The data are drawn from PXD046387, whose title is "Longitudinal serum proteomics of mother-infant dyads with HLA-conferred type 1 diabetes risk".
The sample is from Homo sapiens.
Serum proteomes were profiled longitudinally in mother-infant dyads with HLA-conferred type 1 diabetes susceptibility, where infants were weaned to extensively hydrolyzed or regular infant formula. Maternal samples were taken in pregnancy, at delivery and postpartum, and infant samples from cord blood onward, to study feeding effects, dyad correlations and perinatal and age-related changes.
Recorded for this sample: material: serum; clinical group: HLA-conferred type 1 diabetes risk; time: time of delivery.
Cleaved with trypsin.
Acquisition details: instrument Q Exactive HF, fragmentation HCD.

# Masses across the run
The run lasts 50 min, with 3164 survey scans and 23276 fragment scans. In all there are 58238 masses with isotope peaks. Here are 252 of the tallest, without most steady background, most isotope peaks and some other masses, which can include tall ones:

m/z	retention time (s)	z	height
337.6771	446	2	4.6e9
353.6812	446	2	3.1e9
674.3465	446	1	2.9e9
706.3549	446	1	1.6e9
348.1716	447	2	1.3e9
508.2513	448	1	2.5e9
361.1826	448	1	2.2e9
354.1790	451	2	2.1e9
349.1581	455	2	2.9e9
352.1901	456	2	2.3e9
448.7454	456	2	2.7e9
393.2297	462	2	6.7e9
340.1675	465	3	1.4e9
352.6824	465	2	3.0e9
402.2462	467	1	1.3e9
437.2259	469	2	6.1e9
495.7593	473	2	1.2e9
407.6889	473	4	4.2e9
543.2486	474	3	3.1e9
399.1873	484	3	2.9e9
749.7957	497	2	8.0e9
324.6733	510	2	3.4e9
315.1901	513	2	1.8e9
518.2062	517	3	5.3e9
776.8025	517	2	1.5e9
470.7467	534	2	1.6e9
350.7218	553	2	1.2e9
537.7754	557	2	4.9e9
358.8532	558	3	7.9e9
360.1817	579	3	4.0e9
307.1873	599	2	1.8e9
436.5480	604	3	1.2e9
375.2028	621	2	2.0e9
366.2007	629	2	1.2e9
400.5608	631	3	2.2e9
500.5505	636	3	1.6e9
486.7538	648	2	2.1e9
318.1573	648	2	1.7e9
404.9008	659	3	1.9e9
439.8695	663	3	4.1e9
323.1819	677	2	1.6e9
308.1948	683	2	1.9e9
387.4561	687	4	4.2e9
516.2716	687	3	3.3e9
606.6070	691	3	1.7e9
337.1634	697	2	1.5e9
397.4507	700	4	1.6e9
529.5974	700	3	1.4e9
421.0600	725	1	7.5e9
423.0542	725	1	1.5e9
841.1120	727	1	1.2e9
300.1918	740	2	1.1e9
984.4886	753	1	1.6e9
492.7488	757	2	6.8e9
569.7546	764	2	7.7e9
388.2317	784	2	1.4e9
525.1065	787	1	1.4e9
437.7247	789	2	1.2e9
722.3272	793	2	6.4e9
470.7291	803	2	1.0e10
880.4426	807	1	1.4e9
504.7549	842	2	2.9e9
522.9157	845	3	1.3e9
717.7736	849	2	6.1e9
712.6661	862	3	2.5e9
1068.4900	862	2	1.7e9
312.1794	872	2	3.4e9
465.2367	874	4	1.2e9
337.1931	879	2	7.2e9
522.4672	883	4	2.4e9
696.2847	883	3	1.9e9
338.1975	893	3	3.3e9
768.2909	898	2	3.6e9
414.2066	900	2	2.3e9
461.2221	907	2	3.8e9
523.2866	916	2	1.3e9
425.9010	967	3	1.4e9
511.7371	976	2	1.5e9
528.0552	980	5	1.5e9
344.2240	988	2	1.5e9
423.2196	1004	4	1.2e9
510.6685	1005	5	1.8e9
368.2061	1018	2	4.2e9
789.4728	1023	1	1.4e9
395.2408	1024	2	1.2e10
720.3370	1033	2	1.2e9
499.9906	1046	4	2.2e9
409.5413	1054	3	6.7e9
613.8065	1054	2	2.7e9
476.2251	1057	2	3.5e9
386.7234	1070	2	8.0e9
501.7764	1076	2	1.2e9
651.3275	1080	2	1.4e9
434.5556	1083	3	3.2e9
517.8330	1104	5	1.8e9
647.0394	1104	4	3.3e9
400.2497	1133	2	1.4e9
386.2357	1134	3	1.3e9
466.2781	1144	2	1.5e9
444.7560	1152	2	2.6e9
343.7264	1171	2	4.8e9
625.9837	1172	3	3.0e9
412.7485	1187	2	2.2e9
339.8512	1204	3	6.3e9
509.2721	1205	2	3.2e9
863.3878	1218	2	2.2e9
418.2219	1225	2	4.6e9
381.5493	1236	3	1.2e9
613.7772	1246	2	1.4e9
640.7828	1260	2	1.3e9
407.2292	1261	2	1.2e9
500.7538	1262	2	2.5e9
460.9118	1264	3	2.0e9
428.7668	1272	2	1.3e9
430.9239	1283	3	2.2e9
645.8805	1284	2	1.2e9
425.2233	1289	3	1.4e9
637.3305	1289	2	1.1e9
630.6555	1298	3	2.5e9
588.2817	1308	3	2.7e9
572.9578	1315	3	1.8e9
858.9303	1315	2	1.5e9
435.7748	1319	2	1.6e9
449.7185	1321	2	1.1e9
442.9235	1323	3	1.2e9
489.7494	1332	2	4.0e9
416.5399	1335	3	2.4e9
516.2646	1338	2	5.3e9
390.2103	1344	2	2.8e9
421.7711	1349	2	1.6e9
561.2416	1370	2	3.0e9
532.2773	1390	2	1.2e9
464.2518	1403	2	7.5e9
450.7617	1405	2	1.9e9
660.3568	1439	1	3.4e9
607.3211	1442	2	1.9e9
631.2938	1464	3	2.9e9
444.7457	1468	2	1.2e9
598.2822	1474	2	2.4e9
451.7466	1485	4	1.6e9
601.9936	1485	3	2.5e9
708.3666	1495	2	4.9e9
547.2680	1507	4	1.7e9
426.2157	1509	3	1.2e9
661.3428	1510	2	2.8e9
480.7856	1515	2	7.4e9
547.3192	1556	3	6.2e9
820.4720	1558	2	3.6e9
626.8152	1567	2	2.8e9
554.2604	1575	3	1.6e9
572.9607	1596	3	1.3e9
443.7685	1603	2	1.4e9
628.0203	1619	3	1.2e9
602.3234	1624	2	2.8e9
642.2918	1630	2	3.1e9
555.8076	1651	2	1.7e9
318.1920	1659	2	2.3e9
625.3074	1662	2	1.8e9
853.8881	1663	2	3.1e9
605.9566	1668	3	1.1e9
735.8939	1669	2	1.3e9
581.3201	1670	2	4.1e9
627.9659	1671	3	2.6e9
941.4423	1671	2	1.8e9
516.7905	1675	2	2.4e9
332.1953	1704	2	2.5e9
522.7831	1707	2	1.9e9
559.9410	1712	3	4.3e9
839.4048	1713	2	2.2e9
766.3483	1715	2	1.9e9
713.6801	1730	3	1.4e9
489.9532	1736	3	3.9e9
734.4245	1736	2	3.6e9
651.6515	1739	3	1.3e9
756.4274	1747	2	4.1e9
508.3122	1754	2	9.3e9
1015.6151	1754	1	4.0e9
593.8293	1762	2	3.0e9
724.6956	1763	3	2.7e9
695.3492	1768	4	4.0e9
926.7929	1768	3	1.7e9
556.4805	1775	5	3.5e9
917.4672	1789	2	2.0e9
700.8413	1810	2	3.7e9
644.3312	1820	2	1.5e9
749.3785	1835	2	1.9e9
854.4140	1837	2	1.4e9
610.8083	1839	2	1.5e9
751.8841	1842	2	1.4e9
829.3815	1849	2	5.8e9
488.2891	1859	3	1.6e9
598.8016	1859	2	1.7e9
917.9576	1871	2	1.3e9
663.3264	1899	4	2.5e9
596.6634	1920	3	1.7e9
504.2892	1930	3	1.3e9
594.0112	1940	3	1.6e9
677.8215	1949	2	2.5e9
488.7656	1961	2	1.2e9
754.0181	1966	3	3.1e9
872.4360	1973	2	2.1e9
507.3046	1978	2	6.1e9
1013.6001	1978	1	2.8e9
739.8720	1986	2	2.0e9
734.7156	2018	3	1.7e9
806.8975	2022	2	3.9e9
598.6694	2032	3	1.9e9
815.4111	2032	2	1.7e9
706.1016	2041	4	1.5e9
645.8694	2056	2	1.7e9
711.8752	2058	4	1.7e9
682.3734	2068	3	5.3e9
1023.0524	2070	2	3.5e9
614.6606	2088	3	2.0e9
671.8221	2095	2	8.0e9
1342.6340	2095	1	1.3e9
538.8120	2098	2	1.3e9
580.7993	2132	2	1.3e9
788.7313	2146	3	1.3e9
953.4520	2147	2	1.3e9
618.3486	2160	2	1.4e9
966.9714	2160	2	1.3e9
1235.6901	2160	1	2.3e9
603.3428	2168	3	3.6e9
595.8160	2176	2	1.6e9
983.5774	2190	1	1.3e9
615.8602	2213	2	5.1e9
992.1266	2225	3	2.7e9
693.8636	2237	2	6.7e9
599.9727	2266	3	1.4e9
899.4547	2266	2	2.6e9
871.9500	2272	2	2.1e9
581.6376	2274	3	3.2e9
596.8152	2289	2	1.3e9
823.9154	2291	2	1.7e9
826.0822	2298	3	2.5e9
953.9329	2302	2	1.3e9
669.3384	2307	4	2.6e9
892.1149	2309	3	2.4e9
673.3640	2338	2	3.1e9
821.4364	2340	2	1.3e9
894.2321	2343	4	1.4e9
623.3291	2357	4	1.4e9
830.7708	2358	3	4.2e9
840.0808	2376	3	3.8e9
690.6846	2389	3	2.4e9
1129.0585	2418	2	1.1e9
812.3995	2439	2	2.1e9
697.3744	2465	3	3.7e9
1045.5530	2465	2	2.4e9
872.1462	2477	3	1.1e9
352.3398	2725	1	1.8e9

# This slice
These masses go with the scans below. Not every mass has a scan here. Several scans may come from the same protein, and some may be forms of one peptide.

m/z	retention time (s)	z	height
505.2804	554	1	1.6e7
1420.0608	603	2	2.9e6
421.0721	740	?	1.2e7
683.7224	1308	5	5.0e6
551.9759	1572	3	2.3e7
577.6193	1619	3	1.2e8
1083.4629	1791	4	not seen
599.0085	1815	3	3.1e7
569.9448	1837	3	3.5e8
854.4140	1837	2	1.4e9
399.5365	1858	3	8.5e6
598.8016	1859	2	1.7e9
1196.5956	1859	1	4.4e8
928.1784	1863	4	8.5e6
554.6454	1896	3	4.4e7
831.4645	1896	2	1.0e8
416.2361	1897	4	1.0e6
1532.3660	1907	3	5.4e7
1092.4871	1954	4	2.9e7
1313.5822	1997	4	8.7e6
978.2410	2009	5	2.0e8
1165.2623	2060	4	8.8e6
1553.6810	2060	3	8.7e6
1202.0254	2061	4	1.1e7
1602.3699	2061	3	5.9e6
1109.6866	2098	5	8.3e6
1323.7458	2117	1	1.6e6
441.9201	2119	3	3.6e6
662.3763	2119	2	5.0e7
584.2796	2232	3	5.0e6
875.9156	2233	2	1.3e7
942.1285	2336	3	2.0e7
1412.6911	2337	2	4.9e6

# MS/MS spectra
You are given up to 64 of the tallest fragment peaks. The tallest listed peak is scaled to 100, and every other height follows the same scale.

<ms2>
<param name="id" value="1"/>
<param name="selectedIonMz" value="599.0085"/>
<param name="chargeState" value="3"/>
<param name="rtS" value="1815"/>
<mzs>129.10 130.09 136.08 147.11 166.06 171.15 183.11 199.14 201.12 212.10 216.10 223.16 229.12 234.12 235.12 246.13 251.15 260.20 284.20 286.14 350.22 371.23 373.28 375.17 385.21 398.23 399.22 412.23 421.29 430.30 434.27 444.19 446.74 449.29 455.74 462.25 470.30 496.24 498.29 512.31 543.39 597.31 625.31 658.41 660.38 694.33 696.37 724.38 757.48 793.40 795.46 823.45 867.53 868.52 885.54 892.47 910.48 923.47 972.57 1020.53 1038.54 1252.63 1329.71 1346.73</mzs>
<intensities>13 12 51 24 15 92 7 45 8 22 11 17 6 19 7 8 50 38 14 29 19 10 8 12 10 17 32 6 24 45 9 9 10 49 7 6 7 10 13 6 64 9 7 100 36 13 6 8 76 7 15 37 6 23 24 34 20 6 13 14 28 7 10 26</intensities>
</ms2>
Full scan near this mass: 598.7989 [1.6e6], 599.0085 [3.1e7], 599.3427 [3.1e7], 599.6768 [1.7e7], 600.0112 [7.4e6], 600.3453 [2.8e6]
Peptide: VVLHPNYSQVDIGLIK
Assignment confidence: 0.99
Ions assigned:
129.10 → y1-H2O
130.09 → y1-NH3
136.08 → immonium Y
147.11 → y1
171.15 → a2
199.14 → b2
201.12 → internal DI-CO
212.10 → internal PN
216.10 → internal SQ
223.16 → internal LH-CO
229.12 → internal DI
235.12 → internal HP
251.15 → internal LH
260.20 → y2
284.20 → internal IGL
286.14 → internal DIG
350.22 → internal VLH
373.28 → y3
375.17 → internal PNY
385.21 → internal VDIG
399.22 → internal DIGL
412.23 → b7++
421.29 → a4
430.30 → y4
434.27 → y8-H2O++
446.74 → b8-H2O++
449.29 → b4
455.74 → b8++
462.25 → internal LHPN
543.39 → y5
658.41 → y6
660.38 → b6
757.48 → y7
795.46 → a7
823.45 → b7
867.53 → y8-H2O
868.52 → y8-NH3
885.54 → y8
892.47 → b8-H2O
910.48 → b8
972.57 → y9
1020.53 → b9-H2O
1038.54 → b9
1252.63 → b11
1329.71 → y12-NH3
1346.73 → y12

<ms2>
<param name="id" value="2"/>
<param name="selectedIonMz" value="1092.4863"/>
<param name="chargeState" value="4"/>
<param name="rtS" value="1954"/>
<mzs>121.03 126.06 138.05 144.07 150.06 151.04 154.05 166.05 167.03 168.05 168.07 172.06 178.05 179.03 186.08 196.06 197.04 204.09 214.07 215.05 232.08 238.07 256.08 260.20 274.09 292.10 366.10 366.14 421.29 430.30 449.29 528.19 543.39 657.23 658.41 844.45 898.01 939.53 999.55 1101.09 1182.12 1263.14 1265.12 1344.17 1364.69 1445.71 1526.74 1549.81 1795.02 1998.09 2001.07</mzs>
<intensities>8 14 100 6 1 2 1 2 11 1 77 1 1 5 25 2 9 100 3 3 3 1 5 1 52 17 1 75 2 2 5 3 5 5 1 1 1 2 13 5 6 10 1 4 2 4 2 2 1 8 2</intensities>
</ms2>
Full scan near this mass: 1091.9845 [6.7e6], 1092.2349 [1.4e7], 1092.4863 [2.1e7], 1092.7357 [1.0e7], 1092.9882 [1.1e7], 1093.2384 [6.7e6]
Peptide: VVLHPN(+2569.90)YSQVDIGLIK isolated at M+2
Assignment confidence: 0.90
Ions assigned:
138.05 → ox HexNAc fragment
144.07 → ox HexNAc fragment
168.07 → ox HexNAc-2H2O
186.08 → ox HexNAc-H2O
204.09 → ox HexNAc
260.20 → y2
274.09 → ox NeuAc-H2O
292.10 → ox NeuAc
366.14 → ox HexHexNAc
421.29 → a4
430.30 → y4
449.29 → b4
528.19 → ox Hex2HexNAc
543.39 → y5
657.23 → ox HexHexNAcNeuAc
658.41 → y6
898.01 → Y0++
999.55 → Y1++
1101.09 → Y2++
1182.12 → Y3++
1263.14 → Y4++
1344.17 → Y5++
1795.02 → Y0
1998.09 → Y1

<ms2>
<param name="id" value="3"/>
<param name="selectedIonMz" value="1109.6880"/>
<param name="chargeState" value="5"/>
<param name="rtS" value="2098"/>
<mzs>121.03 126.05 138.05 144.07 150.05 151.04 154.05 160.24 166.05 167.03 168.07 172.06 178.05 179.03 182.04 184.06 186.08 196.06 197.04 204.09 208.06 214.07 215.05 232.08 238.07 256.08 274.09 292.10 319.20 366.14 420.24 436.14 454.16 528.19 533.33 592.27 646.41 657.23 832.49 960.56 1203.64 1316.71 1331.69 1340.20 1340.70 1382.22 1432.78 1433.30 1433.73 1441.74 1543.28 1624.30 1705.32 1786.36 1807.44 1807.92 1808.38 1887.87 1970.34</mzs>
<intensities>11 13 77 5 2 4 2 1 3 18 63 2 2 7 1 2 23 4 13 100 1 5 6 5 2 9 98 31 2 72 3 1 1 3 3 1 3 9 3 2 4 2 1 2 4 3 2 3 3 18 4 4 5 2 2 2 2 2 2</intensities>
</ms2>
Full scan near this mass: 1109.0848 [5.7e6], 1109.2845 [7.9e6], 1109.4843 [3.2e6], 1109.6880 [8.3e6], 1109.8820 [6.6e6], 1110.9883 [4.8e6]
Peptide: MVSHHNLTTGATLINEQWLLTTAK carrying about 2864 Da of N-glycan of unsettled composition, taking the precursor as the M+1 isotope peak
Assignment confidence: 0.90
Ions assigned:
138.05 → ox HexNAc fragment
144.07 → ox HexNAc fragment
168.07 → ox HexNAc-2H2O
186.08 → ox HexNAc-H2O
204.09 → ox HexNAc
319.20 → y3
366.14 → ox HexHexNAc
420.24 → y4
528.19 → ox Hex2HexNAc
533.33 → y5
592.27 → b5
646.41 → y6
832.49 → y7
960.56 → y8
1203.64 → y10
1316.71 → y11
1340.20 → Y0++
1340.70 → Y0++ M+1
1441.74 → Y1++
1543.28 → Y2++
1624.30 → Y3++
1705.32 → Y4++
1786.36 → Y5++

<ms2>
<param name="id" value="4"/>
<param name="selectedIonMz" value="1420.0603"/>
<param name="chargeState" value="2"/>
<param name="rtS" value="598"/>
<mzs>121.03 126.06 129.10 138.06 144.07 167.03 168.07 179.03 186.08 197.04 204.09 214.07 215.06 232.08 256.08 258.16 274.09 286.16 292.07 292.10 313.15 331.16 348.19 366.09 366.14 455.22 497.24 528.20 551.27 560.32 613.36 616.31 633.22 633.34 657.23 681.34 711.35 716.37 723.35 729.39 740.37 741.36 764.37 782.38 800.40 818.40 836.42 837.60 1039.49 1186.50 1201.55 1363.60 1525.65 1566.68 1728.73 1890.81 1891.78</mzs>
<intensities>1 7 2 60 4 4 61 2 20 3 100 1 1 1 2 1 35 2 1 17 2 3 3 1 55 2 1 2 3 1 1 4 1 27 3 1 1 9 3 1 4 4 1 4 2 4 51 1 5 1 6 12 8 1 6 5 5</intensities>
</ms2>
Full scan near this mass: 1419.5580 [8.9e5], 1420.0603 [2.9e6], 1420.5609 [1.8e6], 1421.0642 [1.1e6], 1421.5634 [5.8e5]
Peptide: no peptide assigned

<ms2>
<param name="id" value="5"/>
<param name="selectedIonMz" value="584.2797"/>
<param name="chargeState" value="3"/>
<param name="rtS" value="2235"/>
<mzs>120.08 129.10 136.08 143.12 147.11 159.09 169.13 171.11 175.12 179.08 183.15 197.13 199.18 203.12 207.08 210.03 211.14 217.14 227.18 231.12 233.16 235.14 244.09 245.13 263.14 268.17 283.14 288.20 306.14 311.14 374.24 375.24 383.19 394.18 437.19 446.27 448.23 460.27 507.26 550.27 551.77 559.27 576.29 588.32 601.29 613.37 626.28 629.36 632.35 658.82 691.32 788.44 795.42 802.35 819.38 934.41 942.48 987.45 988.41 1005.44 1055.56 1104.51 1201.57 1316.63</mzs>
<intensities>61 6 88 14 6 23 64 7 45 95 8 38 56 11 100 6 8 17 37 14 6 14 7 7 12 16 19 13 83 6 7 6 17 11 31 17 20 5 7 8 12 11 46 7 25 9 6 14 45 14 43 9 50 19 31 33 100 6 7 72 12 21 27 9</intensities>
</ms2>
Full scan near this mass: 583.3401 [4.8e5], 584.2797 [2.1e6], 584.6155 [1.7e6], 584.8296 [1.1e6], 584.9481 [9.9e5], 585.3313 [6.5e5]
Peptide: (+43.01)-YVMLPVADQDQC(+57.02)IR
Assignment confidence: 0.90
Ions assigned:
136.08 → immonium Y
143.12 → internal VA-CO
169.13 → internal PV-CO
171.11 → internal VA
175.12 → y1
179.08 → a1
183.15 → internal LP-CO
197.13 → internal PV
203.12 → internal VM-CO
207.08 → b1
211.14 → internal LP
217.14 → internal ML-CO
231.12 → internal VM
244.09 → internal DQ
245.13 → internal ML
268.17 → internal PVA
288.20 → y2
306.14 → b2
383.19 → internal PVAD
437.19 → b3
448.23 → y3
550.27 → b4
559.27 → y4-NH3
576.29 → y4
601.29 → y10++
626.28 → internal PVADQD
691.32 → y5
802.35 → y6-NH3
819.38 → y6
934.41 → y7
988.41 → y8-NH3
1005.44 → y8
1104.51 → y9
1201.57 → y10

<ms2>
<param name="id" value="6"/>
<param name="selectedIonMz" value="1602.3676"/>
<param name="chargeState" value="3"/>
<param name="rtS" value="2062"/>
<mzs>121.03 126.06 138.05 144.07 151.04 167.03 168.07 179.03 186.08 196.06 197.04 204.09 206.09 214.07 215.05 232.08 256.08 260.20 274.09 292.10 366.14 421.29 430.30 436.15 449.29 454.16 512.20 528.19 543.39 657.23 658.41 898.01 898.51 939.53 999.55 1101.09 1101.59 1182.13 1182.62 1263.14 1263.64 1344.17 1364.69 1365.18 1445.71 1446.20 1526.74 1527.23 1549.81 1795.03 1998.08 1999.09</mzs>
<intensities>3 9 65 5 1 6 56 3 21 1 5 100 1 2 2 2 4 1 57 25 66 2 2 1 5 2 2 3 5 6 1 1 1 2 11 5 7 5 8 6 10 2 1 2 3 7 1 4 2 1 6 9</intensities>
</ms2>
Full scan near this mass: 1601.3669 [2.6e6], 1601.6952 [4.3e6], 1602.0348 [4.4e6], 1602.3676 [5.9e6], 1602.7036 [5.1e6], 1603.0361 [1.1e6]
Peptide: VVLHPNYSQVDIGLIK, glycosylated (about 3010 Da of glycan, composition uncertain)
Assignment confidence: 0.90
Ions assigned:
138.05 → ox HexNAc fragment
144.07 → ox HexNAc fragment
168.07 → ox HexNAc-2H2O
186.08 → ox HexNAc-H2O
204.09 → ox HexNAc
260.20 → y2
366.14 → ox HexHexNAc
421.29 → a4
430.30 → y4
449.29 → b4
512.20 → ox HexHexNAcFuc
528.19 → ox Hex2HexNAc
543.39 → y5
658.41 → y6
898.01 → Y0++
898.51 → Y0++ M+1
999.55 → Y1++
1101.09 → Y2++
1101.59 → Y2++ M+1
1263.14 → Y4++
1263.64 → Y4++ M+1
1344.17 → Y5++
1795.03 → Y0
1998.08 → Y1
1999.09 → Y1 M+1

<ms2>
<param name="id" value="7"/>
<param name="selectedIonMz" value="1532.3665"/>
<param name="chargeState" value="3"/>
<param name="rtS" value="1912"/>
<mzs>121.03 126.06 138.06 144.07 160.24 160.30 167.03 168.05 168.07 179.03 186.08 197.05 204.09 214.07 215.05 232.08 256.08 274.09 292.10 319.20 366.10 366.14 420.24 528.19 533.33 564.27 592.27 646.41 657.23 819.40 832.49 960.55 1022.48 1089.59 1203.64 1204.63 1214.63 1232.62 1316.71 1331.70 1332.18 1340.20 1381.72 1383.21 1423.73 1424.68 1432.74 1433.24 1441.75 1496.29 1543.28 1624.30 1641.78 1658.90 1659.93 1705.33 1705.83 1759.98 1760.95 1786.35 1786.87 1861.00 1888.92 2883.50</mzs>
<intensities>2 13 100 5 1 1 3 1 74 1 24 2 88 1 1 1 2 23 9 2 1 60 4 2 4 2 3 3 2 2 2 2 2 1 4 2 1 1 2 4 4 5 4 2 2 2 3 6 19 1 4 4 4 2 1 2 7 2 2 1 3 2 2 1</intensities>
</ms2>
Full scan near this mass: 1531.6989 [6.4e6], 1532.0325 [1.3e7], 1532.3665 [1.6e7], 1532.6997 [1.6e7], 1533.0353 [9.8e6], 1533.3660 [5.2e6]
Peptide: MVSHHN(+1913.68)LTTGATLINEQWLLTTAK isolated at M+2
Assignment confidence: 0.90
Ions assigned:
138.06 → ox HexNAc fragment
144.07 → ox HexNAc fragment
168.07 → ox HexNAc-2H2O
186.08 → ox HexNAc-H2O
204.09 → ox HexNAc
274.09 → ox NeuAc-H2O
292.10 → ox NeuAc
319.20 → y3
366.14 → ox HexHexNAc
420.24 → y4
528.19 → ox Hex2HexNAc
533.33 → y5
564.27 → a5
592.27 → b5
646.41 → y6
657.23 → ox HexHexNAcNeuAc
819.40 → b7
832.49 → y7
960.55 → y8
1089.59 → y9
1203.64 → y10
1316.71 → y11
1340.20 → Y0++
1441.75 → Y1++
1543.28 → Y2++
1624.30 → Y3++
1658.90 → y15
1705.33 → Y4++
1705.83 → Y4++ M+1
1759.98 → y16
1786.35 → Y5++
1861.00 → y17

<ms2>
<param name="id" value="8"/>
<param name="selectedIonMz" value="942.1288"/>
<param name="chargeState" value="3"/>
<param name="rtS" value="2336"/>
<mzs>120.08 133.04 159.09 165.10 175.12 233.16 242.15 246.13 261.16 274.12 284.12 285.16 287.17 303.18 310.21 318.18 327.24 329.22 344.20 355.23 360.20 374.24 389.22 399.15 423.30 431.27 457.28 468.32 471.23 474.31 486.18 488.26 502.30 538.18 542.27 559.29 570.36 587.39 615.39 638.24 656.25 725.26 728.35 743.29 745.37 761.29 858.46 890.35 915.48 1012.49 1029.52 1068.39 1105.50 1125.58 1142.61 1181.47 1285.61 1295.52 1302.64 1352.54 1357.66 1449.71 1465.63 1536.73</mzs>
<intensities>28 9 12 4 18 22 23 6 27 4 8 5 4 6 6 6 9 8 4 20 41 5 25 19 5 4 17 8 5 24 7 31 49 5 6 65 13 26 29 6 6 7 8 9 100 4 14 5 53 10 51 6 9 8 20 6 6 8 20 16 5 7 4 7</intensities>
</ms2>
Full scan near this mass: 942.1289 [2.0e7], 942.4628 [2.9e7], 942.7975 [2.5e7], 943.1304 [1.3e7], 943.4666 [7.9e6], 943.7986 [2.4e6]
Peptide: LFLGALPGEDSSTSFC(+57.02)LNGLWAQGQR
Assignment confidence: 0.99
Ions assigned:
120.08 → immonium F
133.04 → immonium C(cam)
159.09 → immonium W
175.12 → y1
233.16 → a2
242.15 → internal LGA
246.13 → internal C(+57.02)L-CO
261.16 → b2
274.12 → internal C(+57.02)L
284.12 → internal PGE
285.16 → internal LNG
303.18 → y2
318.18 → internal FLG
355.23 → internal LGAL
360.20 → y3
374.24 → b3
389.22 → internal FLGA
399.15 → internal PGED
431.27 → b4
471.23 → y4-NH3
474.31 → a5
486.18 → internal PGEDS
488.26 → y4
502.30 → b5
542.27 → y5-NH3
559.29 → y5
587.39 → a6
615.39 → b6
728.35 → y6-NH3
745.37 → y6
858.46 → y7
915.48 → y8
1012.49 → y9-NH3
1029.52 → y9
1105.50 → y20++
1125.58 → y10-NH3
1142.61 → y10
1285.61 → y11-NH3
1302.64 → y11
1357.66 → b14-H2O
1449.71 → y12
1536.73 → y13

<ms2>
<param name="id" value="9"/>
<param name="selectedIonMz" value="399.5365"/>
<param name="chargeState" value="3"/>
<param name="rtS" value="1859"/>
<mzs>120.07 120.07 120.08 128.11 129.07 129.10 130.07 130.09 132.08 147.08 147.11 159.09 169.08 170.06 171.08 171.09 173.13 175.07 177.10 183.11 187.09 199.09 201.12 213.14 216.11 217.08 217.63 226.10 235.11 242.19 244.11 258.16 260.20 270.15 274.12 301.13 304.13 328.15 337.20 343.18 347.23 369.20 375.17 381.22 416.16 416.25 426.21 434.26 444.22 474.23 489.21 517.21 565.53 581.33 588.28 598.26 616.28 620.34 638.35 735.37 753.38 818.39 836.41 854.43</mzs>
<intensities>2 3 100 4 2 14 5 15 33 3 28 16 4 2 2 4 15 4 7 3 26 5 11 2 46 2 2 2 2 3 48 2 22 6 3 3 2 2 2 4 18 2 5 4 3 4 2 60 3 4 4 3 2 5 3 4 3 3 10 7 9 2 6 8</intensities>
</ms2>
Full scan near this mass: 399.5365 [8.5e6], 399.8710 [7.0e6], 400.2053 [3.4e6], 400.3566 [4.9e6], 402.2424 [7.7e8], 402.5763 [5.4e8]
Peptide: GWVTDGFSSLK
Assignment confidence: 0.99
Ions assigned:
120.08 → immonium F
129.10 → y1-H2O
130.09 → y1-NH3
147.08 → internal SS-CO
147.11 → y1
159.09 → immonium W
173.13 → internal VT-CO
175.07 → internal SS
183.11 → internal VT-H2O
201.12 → internal VT
216.11 → a2
217.08 → internal TD
217.63 → y4++
226.10 → b2-H2O
235.11 → internal FS
242.19 → y2-H2O
244.11 → b2
260.20 → y2
343.18 → b3
347.23 → y3
416.25 → y4-H2O
426.21 → b4-H2O
434.26 → y4
444.22 → b4
581.33 → y5
588.28 → a6
598.26 → b6-H2O
616.28 → b6
620.34 → y6-H2O
638.35 → y6
735.37 → y7-H2O
753.38 → y7
836.41 → y8-H2O
854.43 → y8

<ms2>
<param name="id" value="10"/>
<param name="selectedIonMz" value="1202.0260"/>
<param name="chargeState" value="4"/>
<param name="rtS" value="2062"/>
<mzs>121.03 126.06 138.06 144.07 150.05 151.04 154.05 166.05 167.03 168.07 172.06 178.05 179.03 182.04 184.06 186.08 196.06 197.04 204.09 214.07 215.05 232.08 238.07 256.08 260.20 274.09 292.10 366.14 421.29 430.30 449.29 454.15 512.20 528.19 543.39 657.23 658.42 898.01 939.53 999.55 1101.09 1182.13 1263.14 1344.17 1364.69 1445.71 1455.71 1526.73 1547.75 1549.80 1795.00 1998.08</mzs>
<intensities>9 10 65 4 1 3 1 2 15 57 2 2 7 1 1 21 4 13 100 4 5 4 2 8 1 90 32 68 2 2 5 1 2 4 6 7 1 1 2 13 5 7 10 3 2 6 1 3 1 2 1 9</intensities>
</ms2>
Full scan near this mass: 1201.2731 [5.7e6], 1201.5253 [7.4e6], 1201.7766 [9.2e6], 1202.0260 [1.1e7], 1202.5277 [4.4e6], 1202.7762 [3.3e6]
Peptide: VVLHPNYSQVDIGLIK plus an N-glycan near 3010 Da; its composition is open
Assignment confidence: 0.90
Ions assigned:
138.06 → ox HexNAc fragment
144.07 → ox HexNAc fragment
168.07 → ox HexNAc-2H2O
186.08 → ox HexNAc-H2O
204.09 → ox HexNAc
260.20 → y2
366.14 → ox HexHexNAc
421.29 → a4
430.30 → y4
449.29 → b4
512.20 → ox HexHexNAcFuc
528.19 → ox Hex2HexNAc
543.39 → y5
658.42 → y6
898.01 → Y0++
999.55 → Y1++
1101.09 → Y2++
1182.13 → Y3++
1263.14 → Y4++
1344.17 → Y5++
1795.00 → Y0
1998.08 → Y1

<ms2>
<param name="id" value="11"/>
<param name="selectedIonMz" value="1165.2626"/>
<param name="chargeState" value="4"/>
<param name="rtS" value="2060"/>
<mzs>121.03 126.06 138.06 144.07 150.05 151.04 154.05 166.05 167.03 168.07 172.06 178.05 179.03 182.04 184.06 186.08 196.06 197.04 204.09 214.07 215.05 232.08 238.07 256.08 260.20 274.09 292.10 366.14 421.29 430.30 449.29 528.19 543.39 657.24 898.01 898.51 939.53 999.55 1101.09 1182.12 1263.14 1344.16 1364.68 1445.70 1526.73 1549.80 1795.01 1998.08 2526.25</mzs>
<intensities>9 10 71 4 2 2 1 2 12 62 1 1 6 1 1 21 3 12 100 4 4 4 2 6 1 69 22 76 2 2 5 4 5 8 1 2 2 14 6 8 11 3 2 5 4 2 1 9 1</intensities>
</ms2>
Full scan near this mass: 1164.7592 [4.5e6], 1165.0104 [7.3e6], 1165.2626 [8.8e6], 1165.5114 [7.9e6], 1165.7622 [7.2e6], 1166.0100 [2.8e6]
Peptide: VVLHPN(+2861.00)YSQVDIGLIK isolated at M+2
Assignment confidence: 0.90
Ions assigned:
138.06 → ox HexNAc fragment
144.07 → ox HexNAc fragment
168.07 → ox HexNAc-2H2O
186.08 → ox HexNAc-H2O
204.09 → ox HexNAc
260.20 → y2
274.09 → ox NeuAc-H2O
292.10 → ox NeuAc
366.14 → ox HexHexNAc
421.29 → a4
430.30 → y4
449.29 → b4
528.19 → ox Hex2HexNAc
543.39 → y5
657.24 → ox HexHexNAcNeuAc
898.01 → Y0++
898.51 → Y0++ M+1
999.55 → Y1++
1101.09 → Y2++
1182.12 → Y3++
1263.14 → Y4++
1344.16 → Y5++
1795.01 → Y0
1998.08 → Y1

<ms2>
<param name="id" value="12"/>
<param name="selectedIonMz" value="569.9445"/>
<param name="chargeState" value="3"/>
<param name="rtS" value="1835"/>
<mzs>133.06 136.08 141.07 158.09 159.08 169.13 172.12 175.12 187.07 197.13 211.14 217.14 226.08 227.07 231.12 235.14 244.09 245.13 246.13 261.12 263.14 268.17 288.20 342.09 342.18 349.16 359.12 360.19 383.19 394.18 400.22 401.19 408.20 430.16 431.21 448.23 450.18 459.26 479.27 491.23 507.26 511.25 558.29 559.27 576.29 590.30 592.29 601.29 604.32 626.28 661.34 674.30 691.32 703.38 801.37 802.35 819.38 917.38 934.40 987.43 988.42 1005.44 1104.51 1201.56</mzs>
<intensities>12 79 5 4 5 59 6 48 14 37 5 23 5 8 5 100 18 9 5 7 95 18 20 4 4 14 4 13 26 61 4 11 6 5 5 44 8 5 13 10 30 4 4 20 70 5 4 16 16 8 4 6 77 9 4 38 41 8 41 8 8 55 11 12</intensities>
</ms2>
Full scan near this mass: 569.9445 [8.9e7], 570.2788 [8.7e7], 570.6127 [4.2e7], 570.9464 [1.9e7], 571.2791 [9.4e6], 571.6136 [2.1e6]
Against scan 5, the neutral mass is about 43.01 Da lighter. The peaks in common include scan 5's y4, y5, y6, y7, y8, y9, y10 and y10++. Moved by the same mass: scan 5's b2 to 263.14, b3 to 394.18, b4 to 507.26.
Peptide: YVMLPVADQDQC(+57.02)IR
Assignment confidence: 0.99
Ions assigned:
136.08 → immonium Y
158.09 → y1-NH3
159.08 → internal AD-CO
169.13 → internal PV-CO
175.12 → y1
187.07 → internal AD
197.13 → internal PV
211.14 → internal LP
231.12 → internal VM
235.14 → a2
244.09 → internal DQ
245.13 → b2-H2O
263.14 → b2
268.17 → internal PVA
288.20 → y2
342.18 → internal MLP
359.12 → internal DQD
383.19 → internal PVAD
394.18 → b3
401.19 → y6-H2O++
430.16 → internal ADQD
431.21 → y3-NH3
448.23 → y3
479.27 → a4
507.26 → b4
511.25 → internal PVADQ
559.27 → y4-NH3
576.29 → y4
592.29 → y10-H2O++
601.29 → y10++
604.32 → b5
626.28 → internal PVADQD
674.30 → y5-NH3
691.32 → y5
703.38 → b6
801.37 → y6-H2O
802.35 → y6-NH3
819.38 → y6
917.38 → y7-NH3
934.40 → y7
987.43 → y8-H2O
988.42 → y8-NH3
1005.44 → y8
1104.51 → y9
1201.56 → y10

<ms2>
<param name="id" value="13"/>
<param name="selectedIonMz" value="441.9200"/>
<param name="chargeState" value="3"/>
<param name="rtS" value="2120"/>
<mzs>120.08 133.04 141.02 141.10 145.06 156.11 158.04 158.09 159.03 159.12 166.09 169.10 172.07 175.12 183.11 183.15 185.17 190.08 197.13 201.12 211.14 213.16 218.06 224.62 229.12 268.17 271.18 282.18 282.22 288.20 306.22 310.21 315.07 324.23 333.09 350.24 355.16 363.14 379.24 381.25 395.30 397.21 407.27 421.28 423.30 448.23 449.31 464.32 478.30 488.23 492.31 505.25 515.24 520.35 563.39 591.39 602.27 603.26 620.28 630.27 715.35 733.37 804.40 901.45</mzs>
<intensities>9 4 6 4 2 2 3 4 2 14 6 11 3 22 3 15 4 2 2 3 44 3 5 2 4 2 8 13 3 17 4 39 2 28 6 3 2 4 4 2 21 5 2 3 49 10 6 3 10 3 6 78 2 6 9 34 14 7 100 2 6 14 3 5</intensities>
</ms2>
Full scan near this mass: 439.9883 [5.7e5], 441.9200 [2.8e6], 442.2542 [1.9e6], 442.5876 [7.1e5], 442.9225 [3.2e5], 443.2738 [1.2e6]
Peptide: LPLVPALDGC(+57.02)LR
Assignment confidence: 0.99
Ions assigned:
133.04 → immonium C(cam)
141.10 → internal PA-CO
158.09 → y1-NH3
169.10 → internal PA
175.12 → y1
183.15 → a2
185.17 → internal LV-CO
197.13 → internal VP
201.12 → internal LD-CO
211.14 → b2
213.16 → internal LV
218.06 → internal GC(+57.02)
224.62 → y3++
229.12 → internal LD
268.17 → internal VPA
271.18 → y2-NH3
282.18 → internal PAL
288.20 → y2
306.22 → b3-H2O
310.21 → internal PLV
324.23 → b3
333.09 → internal DGC(+57.02)
395.30 → a4
397.21 → internal PALD
407.27 → internal PLVP
423.30 → b4
448.23 → y3
478.30 → internal PLVPA
488.23 → y4-NH3
505.25 → y4
520.35 → b5
563.39 → a6
591.39 → b6
602.27 → y5-H2O
620.28 → y5
715.35 → y6-H2O
733.37 → y6
804.40 → y7
901.45 → y8

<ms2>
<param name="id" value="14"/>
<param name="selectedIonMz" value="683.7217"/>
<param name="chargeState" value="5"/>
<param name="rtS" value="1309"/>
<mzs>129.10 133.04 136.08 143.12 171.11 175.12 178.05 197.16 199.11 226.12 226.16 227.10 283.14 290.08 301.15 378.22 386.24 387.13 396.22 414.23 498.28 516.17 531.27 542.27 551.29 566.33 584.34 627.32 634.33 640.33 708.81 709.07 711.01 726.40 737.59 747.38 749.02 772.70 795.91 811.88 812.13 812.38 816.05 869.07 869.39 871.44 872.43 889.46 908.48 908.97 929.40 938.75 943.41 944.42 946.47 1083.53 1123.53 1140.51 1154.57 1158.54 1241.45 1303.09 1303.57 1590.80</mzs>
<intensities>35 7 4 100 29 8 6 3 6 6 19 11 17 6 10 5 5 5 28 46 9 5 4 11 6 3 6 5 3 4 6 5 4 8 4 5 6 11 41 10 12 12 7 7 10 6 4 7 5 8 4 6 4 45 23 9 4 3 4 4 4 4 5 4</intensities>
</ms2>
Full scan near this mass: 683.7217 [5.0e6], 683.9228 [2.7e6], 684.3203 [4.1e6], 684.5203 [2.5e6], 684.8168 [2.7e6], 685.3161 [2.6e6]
Peptide: AVGDKLPEC(+57.02)EADD(-18.01)GC(+57.02)PKPPEIAHGYVEHSVR
Assignment confidence: 0.40
Also possible: AVGDKLPEC(+57.02)EAD(-18.01)DGC(+57.02)PKPPEIAHGYVEHSVR (0.40)
Ions assigned, assuming the first:
133.04 → immonium C(cam)
136.08 → immonium Y
143.12 → a2
171.11 → b2
175.12 → y1
199.11 → internal PE-CO
226.16 → internal PK
227.10 → internal PE
290.08 → internal EC(+57.02)
301.15 → internal GDK
387.13 → internal PEC(+57.02)
414.23 → internal GDKL
498.28 → y4
516.17 → internal PEC(+57.02)E
542.27 → y9++
566.33 → b6-H2O
584.34 → b6
627.32 → y5
634.33 → y11++
726.40 → y6
747.38 → y13++
749.02 → y20+++
772.70 → y21+++
795.91 → y14++
869.07 → y23+++
871.44 → y7-H2O
872.43 → y7-NH3
889.46 → y7
908.48 → y16++
908.97 → y16++ M+1
944.42 → y25+++
946.47 → y8
1083.53 → y9
1154.57 → y10
1158.54 → y21++
1303.09 → y23++
1590.80 → y14

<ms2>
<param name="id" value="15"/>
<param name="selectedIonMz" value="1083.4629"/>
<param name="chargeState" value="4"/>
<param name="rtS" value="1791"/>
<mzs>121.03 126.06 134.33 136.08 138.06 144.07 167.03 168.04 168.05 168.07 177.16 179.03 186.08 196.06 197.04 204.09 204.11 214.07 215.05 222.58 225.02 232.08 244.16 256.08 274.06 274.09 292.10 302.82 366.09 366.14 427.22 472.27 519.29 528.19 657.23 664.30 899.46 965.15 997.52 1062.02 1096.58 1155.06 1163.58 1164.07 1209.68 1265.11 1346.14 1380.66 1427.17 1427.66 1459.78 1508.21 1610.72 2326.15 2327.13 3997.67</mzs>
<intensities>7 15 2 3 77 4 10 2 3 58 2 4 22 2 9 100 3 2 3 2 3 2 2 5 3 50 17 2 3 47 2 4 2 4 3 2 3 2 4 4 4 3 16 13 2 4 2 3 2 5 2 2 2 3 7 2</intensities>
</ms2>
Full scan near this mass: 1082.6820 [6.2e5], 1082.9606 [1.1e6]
Peptide: EGYSNISYIVVNHQGISSR, glycosylated (about 2206 Da of glycan, composition uncertain), taking the precursor as the M+2 isotope peak
Assignment confidence: 0.90
Ions assigned:
136.08 → immonium Y
138.06 → ox HexNAc fragment
144.07 → ox HexNAc fragment
168.07 → ox HexNAc-2H2O
186.08 → ox HexNAc-H2O
204.09 → ox HexNAc
274.09 → ox NeuAc-H2O
292.10 → ox NeuAc
366.14 → ox HexHexNAc
519.29 → y5
528.19 → ox Hex2HexNAc
657.23 → ox HexHexNAcNeuAc
664.30 → b6
997.52 → y9
1062.02 → Y0++
1096.58 → y10
1163.58 → Y1++
1209.68 → y11
1265.11 → Y2++
1346.14 → Y3++
1427.17 → Y4++
1427.66 → Y4++ M+1
1459.78 → y13
1508.21 → Y5++
2326.15 → Y1

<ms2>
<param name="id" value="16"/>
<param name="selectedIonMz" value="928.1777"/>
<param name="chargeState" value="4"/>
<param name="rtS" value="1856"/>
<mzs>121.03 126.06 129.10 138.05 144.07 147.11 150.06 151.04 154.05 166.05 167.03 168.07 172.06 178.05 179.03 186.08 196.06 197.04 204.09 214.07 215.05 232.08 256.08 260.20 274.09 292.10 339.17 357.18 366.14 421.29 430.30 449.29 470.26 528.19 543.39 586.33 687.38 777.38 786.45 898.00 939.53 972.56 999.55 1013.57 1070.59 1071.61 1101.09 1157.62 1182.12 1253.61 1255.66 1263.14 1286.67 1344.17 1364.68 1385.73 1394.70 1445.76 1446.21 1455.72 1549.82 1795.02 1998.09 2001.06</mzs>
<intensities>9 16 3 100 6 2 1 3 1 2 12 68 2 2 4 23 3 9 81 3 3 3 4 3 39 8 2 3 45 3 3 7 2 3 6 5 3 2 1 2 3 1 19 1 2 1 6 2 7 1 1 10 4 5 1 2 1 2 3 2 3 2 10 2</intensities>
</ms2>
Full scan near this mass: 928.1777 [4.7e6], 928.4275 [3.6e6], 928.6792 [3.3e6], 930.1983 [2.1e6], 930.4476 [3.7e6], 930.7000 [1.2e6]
Peptide: VVLHPN(+1913.68)YSQVDIGLIK isolated at M+1
Assignment confidence: 0.90
Ions assigned:
129.10 → y1-H2O
138.05 → ox HexNAc fragment
144.07 → ox HexNAc fragment
147.11 → y1
168.07 → ox HexNAc-2H2O
186.08 → ox HexNAc-H2O
204.09 → ox HexNAc
260.20 → y2
274.09 → ox NeuAc-H2O
292.10 → ox NeuAc
366.14 → ox HexHexNAc
421.29 → a4
430.30 → y4
449.29 → b4
528.19 → ox Hex2HexNAc
543.39 → y5
898.00 → Y0++
972.56 → y9
999.55 → Y1++
1101.09 → Y2++
1182.12 → Y3++
1263.14 → Y4++
1344.17 → Y5++
1795.02 → Y0
1998.09 → Y1

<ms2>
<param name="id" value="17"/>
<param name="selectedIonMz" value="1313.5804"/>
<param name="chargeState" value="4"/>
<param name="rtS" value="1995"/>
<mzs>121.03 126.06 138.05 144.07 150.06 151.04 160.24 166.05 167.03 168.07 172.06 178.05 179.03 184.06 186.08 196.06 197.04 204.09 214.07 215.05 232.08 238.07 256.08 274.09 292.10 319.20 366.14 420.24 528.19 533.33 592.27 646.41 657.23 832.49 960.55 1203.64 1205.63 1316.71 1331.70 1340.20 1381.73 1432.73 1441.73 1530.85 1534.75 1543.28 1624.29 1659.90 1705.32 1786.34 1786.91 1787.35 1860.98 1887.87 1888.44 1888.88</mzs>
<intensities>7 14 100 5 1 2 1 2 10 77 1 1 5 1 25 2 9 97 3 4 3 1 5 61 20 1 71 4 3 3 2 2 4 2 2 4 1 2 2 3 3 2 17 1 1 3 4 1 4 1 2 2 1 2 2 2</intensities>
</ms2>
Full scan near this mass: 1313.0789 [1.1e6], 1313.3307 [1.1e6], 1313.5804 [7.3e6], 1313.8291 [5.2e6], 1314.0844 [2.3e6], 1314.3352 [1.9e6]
Peptide: MVSHHN(+2569.90)LTTGATLINEQWLLTTAK isolated at M+2
Assignment confidence: 0.90
Ions assigned:
138.05 → ox HexNAc fragment
144.07 → ox HexNAc fragment
168.07 → ox HexNAc-2H2O
186.08 → ox HexNAc-H2O
204.09 → ox HexNAc
274.09 → ox NeuAc-H2O
292.10 → ox NeuAc
319.20 → y3
366.14 → ox HexHexNAc
420.24 → y4
528.19 → ox Hex2HexNAc
533.33 → y5
592.27 → b5
646.41 → y6
657.23 → ox HexHexNAcNeuAc
832.49 → y7
960.55 → y8
1203.64 → y10
1340.20 → Y0++
1441.73 → Y1++
1530.85 → y13
1543.28 → Y2++
1624.29 → Y3++
1705.32 → Y4++

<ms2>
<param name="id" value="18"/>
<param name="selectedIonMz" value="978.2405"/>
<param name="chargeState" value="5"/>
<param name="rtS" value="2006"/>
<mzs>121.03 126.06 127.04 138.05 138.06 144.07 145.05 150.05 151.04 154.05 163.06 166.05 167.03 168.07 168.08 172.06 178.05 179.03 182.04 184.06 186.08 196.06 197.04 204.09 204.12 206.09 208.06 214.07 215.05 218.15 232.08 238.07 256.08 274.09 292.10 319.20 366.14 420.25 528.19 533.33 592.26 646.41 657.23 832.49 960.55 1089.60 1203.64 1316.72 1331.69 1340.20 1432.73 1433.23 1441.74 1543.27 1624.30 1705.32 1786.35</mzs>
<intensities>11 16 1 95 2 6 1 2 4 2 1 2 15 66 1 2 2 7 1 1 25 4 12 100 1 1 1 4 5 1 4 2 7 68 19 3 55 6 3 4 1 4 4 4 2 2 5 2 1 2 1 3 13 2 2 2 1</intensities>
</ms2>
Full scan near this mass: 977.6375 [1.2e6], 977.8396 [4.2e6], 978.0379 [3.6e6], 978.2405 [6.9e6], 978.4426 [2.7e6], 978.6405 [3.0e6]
Peptide: MVSHHNLTTGATLINEQWLLTTAK, glycosylated (about 2206 Da of glycan, composition uncertain), taking the precursor as the M+2 isotope peak
Assignment confidence: 0.90
Ions assigned:
138.05 → ox HexNAc fragment
144.07 → ox HexNAc fragment
168.07 → ox HexNAc-2H2O
186.08 → ox HexNAc-H2O
204.09 → ox HexNAc
218.15 → y2
274.09 → ox NeuAc-H2O
292.10 → ox NeuAc
319.20 → y3
366.14 → ox HexHexNAc
420.25 → y4
528.19 → ox Hex2HexNAc
533.33 → y5
592.26 → b5
646.41 → y6
657.23 → ox HexHexNAcNeuAc
832.49 → y7
960.55 → y8
1089.60 → y9
1203.64 → y10
1316.72 → y11
1340.20 → Y0++
1441.74 → Y1++
1543.27 → Y2++
1624.30 → Y3++
1705.32 → Y4++
1786.35 → Y5++

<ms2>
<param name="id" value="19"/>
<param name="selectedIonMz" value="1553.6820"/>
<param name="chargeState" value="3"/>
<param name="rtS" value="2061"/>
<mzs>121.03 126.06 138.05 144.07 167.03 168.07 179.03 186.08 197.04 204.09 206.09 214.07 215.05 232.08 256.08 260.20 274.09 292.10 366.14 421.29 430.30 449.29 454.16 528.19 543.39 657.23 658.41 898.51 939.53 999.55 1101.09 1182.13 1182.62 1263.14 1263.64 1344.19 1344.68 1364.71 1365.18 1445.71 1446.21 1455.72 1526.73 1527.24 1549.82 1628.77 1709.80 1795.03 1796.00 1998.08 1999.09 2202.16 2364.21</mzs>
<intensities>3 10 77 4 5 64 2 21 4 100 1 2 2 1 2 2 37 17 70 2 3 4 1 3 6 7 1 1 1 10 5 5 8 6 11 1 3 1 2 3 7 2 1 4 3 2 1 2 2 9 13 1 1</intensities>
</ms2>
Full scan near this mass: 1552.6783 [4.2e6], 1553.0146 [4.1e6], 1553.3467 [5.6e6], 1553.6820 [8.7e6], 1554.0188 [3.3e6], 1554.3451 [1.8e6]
Peptide: VVLHPNYSQVDIGLIK plus an N-glycan near 2864 Da; its composition is open
Assignment confidence: 0.90
Ions assigned:
138.05 → ox HexNAc fragment
144.07 → ox HexNAc fragment
168.07 → ox HexNAc-2H2O
186.08 → ox HexNAc-H2O
204.09 → ox HexNAc
260.20 → y2
366.14 → ox HexHexNAc
421.29 → a4
430.30 → y4
449.29 → b4
528.19 → ox Hex2HexNAc
543.39 → y5
658.41 → y6
999.55 → Y1++
1101.09 → Y2++
1263.14 → Y4++
1263.64 → Y4++ M+1
1795.03 → Y0
1998.08 → Y1
1999.09 → Y1 M+1

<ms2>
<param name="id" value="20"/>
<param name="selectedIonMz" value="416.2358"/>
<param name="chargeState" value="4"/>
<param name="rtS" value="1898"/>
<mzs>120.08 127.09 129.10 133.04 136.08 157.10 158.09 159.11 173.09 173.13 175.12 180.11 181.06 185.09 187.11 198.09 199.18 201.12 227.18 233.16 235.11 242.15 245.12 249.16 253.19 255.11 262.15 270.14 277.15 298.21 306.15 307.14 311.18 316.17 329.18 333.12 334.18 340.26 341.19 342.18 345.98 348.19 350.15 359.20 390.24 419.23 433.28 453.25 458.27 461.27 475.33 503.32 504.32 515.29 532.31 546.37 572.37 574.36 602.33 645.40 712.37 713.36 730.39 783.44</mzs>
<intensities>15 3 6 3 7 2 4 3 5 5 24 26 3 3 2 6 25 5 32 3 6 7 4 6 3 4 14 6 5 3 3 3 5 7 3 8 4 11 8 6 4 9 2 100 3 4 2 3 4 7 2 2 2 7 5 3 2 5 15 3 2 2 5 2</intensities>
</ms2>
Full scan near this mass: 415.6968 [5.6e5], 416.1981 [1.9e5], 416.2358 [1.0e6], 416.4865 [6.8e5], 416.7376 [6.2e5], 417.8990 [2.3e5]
Peptide: LLIYAASSLQSGVPSR
Assignment confidence: 0.99
Ions assigned:
129.10 → internal GV-CO
136.08 → immonium Y
157.10 → internal GV
158.09 → y1-NH3
173.13 → internal SL-CO
175.12 → y1
180.11 → y3++
185.09 → internal PS
199.18 → a2
201.12 → internal SL
227.18 → b2
235.11 → internal YA
242.15 → internal LQ
245.12 → y2-NH3
249.16 → internal IY-CO
262.15 → y2
277.15 → internal IY
306.15 → internal YAA
329.18 → internal SLQ
340.26 → b3
341.19 → y3-H2O
342.18 → y3-NH3
348.19 → internal IYA
359.20 → y3
390.24 → internal LIY
419.23 → internal IYAA
458.27 → y4
461.27 → internal LIYA
475.33 → a4
503.32 → b4
515.29 → y5
546.37 → a5
574.36 → b5
602.33 → y6
645.40 → b6
712.37 → y7-H2O
713.36 → y7-NH3
730.39 → y7

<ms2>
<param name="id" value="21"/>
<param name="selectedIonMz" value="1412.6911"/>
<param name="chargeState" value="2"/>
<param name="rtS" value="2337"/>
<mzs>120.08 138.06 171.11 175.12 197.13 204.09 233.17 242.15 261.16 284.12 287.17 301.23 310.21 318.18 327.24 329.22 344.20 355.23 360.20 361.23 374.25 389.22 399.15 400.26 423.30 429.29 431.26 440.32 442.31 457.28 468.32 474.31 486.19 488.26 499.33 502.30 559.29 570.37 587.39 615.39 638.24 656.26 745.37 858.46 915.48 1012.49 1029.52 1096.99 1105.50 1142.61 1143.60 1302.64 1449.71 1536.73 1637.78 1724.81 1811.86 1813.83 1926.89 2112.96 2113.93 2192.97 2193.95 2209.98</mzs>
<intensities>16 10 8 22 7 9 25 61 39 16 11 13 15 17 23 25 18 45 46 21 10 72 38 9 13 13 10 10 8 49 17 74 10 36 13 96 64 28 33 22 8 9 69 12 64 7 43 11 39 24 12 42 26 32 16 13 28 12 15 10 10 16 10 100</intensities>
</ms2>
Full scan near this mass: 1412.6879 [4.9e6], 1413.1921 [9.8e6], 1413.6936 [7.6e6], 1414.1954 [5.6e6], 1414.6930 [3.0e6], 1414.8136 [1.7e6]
The same neutral mass as scan 8, in a different charge state and at about the same time. Recurring here: that scan's y7, y8, y9, y10, y11, y12, y13 and y20++.
Peptide: LFLGALPGEDSSTSFC(+57.02)LNGLWAQGQR
Assignment confidence: 0.99
Ions assigned:
120.08 → immonium F
171.11 → internal LG
175.12 → y1
233.17 → a2
242.15 → internal LGA
261.16 → b2
284.12 → internal PGE
318.18 → internal FLG
355.23 → internal LGAL
360.20 → y3
374.25 → b3
389.22 → internal FLGA
399.15 → internal PGED
431.26 → b4
474.31 → a5
486.19 → internal PGEDS
488.26 → y4
502.30 → b5
559.29 → y5
587.39 → a6
615.39 → b6
745.37 → y6
858.46 → y7
915.48 → y8
1012.49 → y9-NH3
1029.52 → y9
1096.99 → y20-NH3++
1105.50 → y20++
1142.61 → y10
1302.64 → y11
1449.71 → y12
1536.73 → y13
1637.78 → y14
1724.81 → y15
1811.86 → y16
1926.89 → y17
2192.97 → y20-NH3
2209.98 → y20

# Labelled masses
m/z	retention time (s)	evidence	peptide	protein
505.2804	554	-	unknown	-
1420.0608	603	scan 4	unknown	-
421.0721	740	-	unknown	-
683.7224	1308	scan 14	AVGDKLPEC(+57.02)EADD(-18.01)GC(+57.02)PKPPEIAHGYVEHSVR (site uncertain)	HP
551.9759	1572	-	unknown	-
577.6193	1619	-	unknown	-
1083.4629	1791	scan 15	EGYSNISYIVVNHQGISSR carrying about 2206 Da of N-glycan of unsettled composition, taking the precursor as the M+2 isotope peak	SELENOP
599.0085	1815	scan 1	VVLHPNYSQVDIGLIK	HP
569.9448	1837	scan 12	YVMLPVADQDQC(+57.02)IR	HP
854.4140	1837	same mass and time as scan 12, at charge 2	YVMLPVADQDQC(+57.02)IR	HP
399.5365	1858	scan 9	GWVTDGFSSLK	APOC3
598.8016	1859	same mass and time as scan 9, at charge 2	GWVTDGFSSLK	APOC3
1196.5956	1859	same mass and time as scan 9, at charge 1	GWVTDGFSSLK	APOC3
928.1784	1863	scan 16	VVLHPN(+1913.68)YSQVDIGLIK isolated at M+1	HP
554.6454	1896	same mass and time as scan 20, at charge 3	LLIYAASSLQSGVPSR	IGKV1D-12 (or a close relative)
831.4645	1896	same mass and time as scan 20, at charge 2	LLIYAASSLQSGVPSR	IGKV1D-12 (or a close relative)
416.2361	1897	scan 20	LLIYAASSLQSGVPSR	IGKV1D-12 (or a close relative)
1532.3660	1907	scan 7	MVSHHN(+1913.68)LTTGATLINEQWLLTTAK isolated at M+2	HP (or a close relative)
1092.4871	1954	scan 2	VVLHPN(+2569.90)YSQVDIGLIK isolated at M+2	HP
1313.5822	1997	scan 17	MVSHHN(+2569.90)LTTGATLINEQWLLTTAK isolated at M+2	HP (or a close relative)
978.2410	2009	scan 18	MVSHHNLTTGATLINEQWLLTTAK, glycosylated (about 2206 Da of glycan, composition uncertain), taking the precursor as the M+2 isotope peak	HP (or a close relative)
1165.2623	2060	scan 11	VVLHPN(+2861.00)YSQVDIGLIK isolated at M+2	HP
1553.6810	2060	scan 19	VVLHPNYSQVDIGLIK plus an N-glycan near 2864 Da; its composition is open	HP
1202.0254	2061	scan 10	VVLHPNYSQVDIGLIK, glycosylated (about 3010 Da of glycan, composition uncertain)	HP
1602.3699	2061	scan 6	VVLHPNYSQVDIGLIK carrying about 3010 Da of N-glycan of unsettled composition	HP
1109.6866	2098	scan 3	MVSHHNLTTGATLINEQWLLTTAK carrying about 2864 Da of N-glycan of unsettled composition, taking the precursor as the M+1 isotope peak	HP (or a close relative)
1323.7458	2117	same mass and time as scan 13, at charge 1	LPLVPALDGC(+57.02)LR	SHBG
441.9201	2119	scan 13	LPLVPALDGC(+57.02)LR	SHBG
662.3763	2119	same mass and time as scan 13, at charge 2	LPLVPALDGC(+57.02)LR	SHBG
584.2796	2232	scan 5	(+43.01)-YVMLPVADQDQC(+57.02)IR	HP
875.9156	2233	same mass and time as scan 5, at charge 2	(+43.01)-YVMLPVADQDQC(+57.02)IR	HP
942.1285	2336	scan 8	LFLGALPGEDSSTSFC(+57.02)LNGLWAQGQR	SHBG
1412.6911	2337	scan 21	LFLGALPGEDSSTSFC(+57.02)LNGLWAQGQR	SHBG

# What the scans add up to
- Scans 1, 2, 3, 5, 6, 7, 10, 11, 12, 14, 16, 17, 18 and 19: 4 peptides of Haptoglobin (HP, P00738). These scans cover residues 78-108, 179-202, 236-251 and 298-311 of its 406 residues. 1 of the peptides could also come from a close relative.
- Scans 8, 13 and 21: 2 peptides of Sex hormone-binding globulin (SHBG, P04278). These scans cover residues 184-195 and 347-372 of its 402 residues.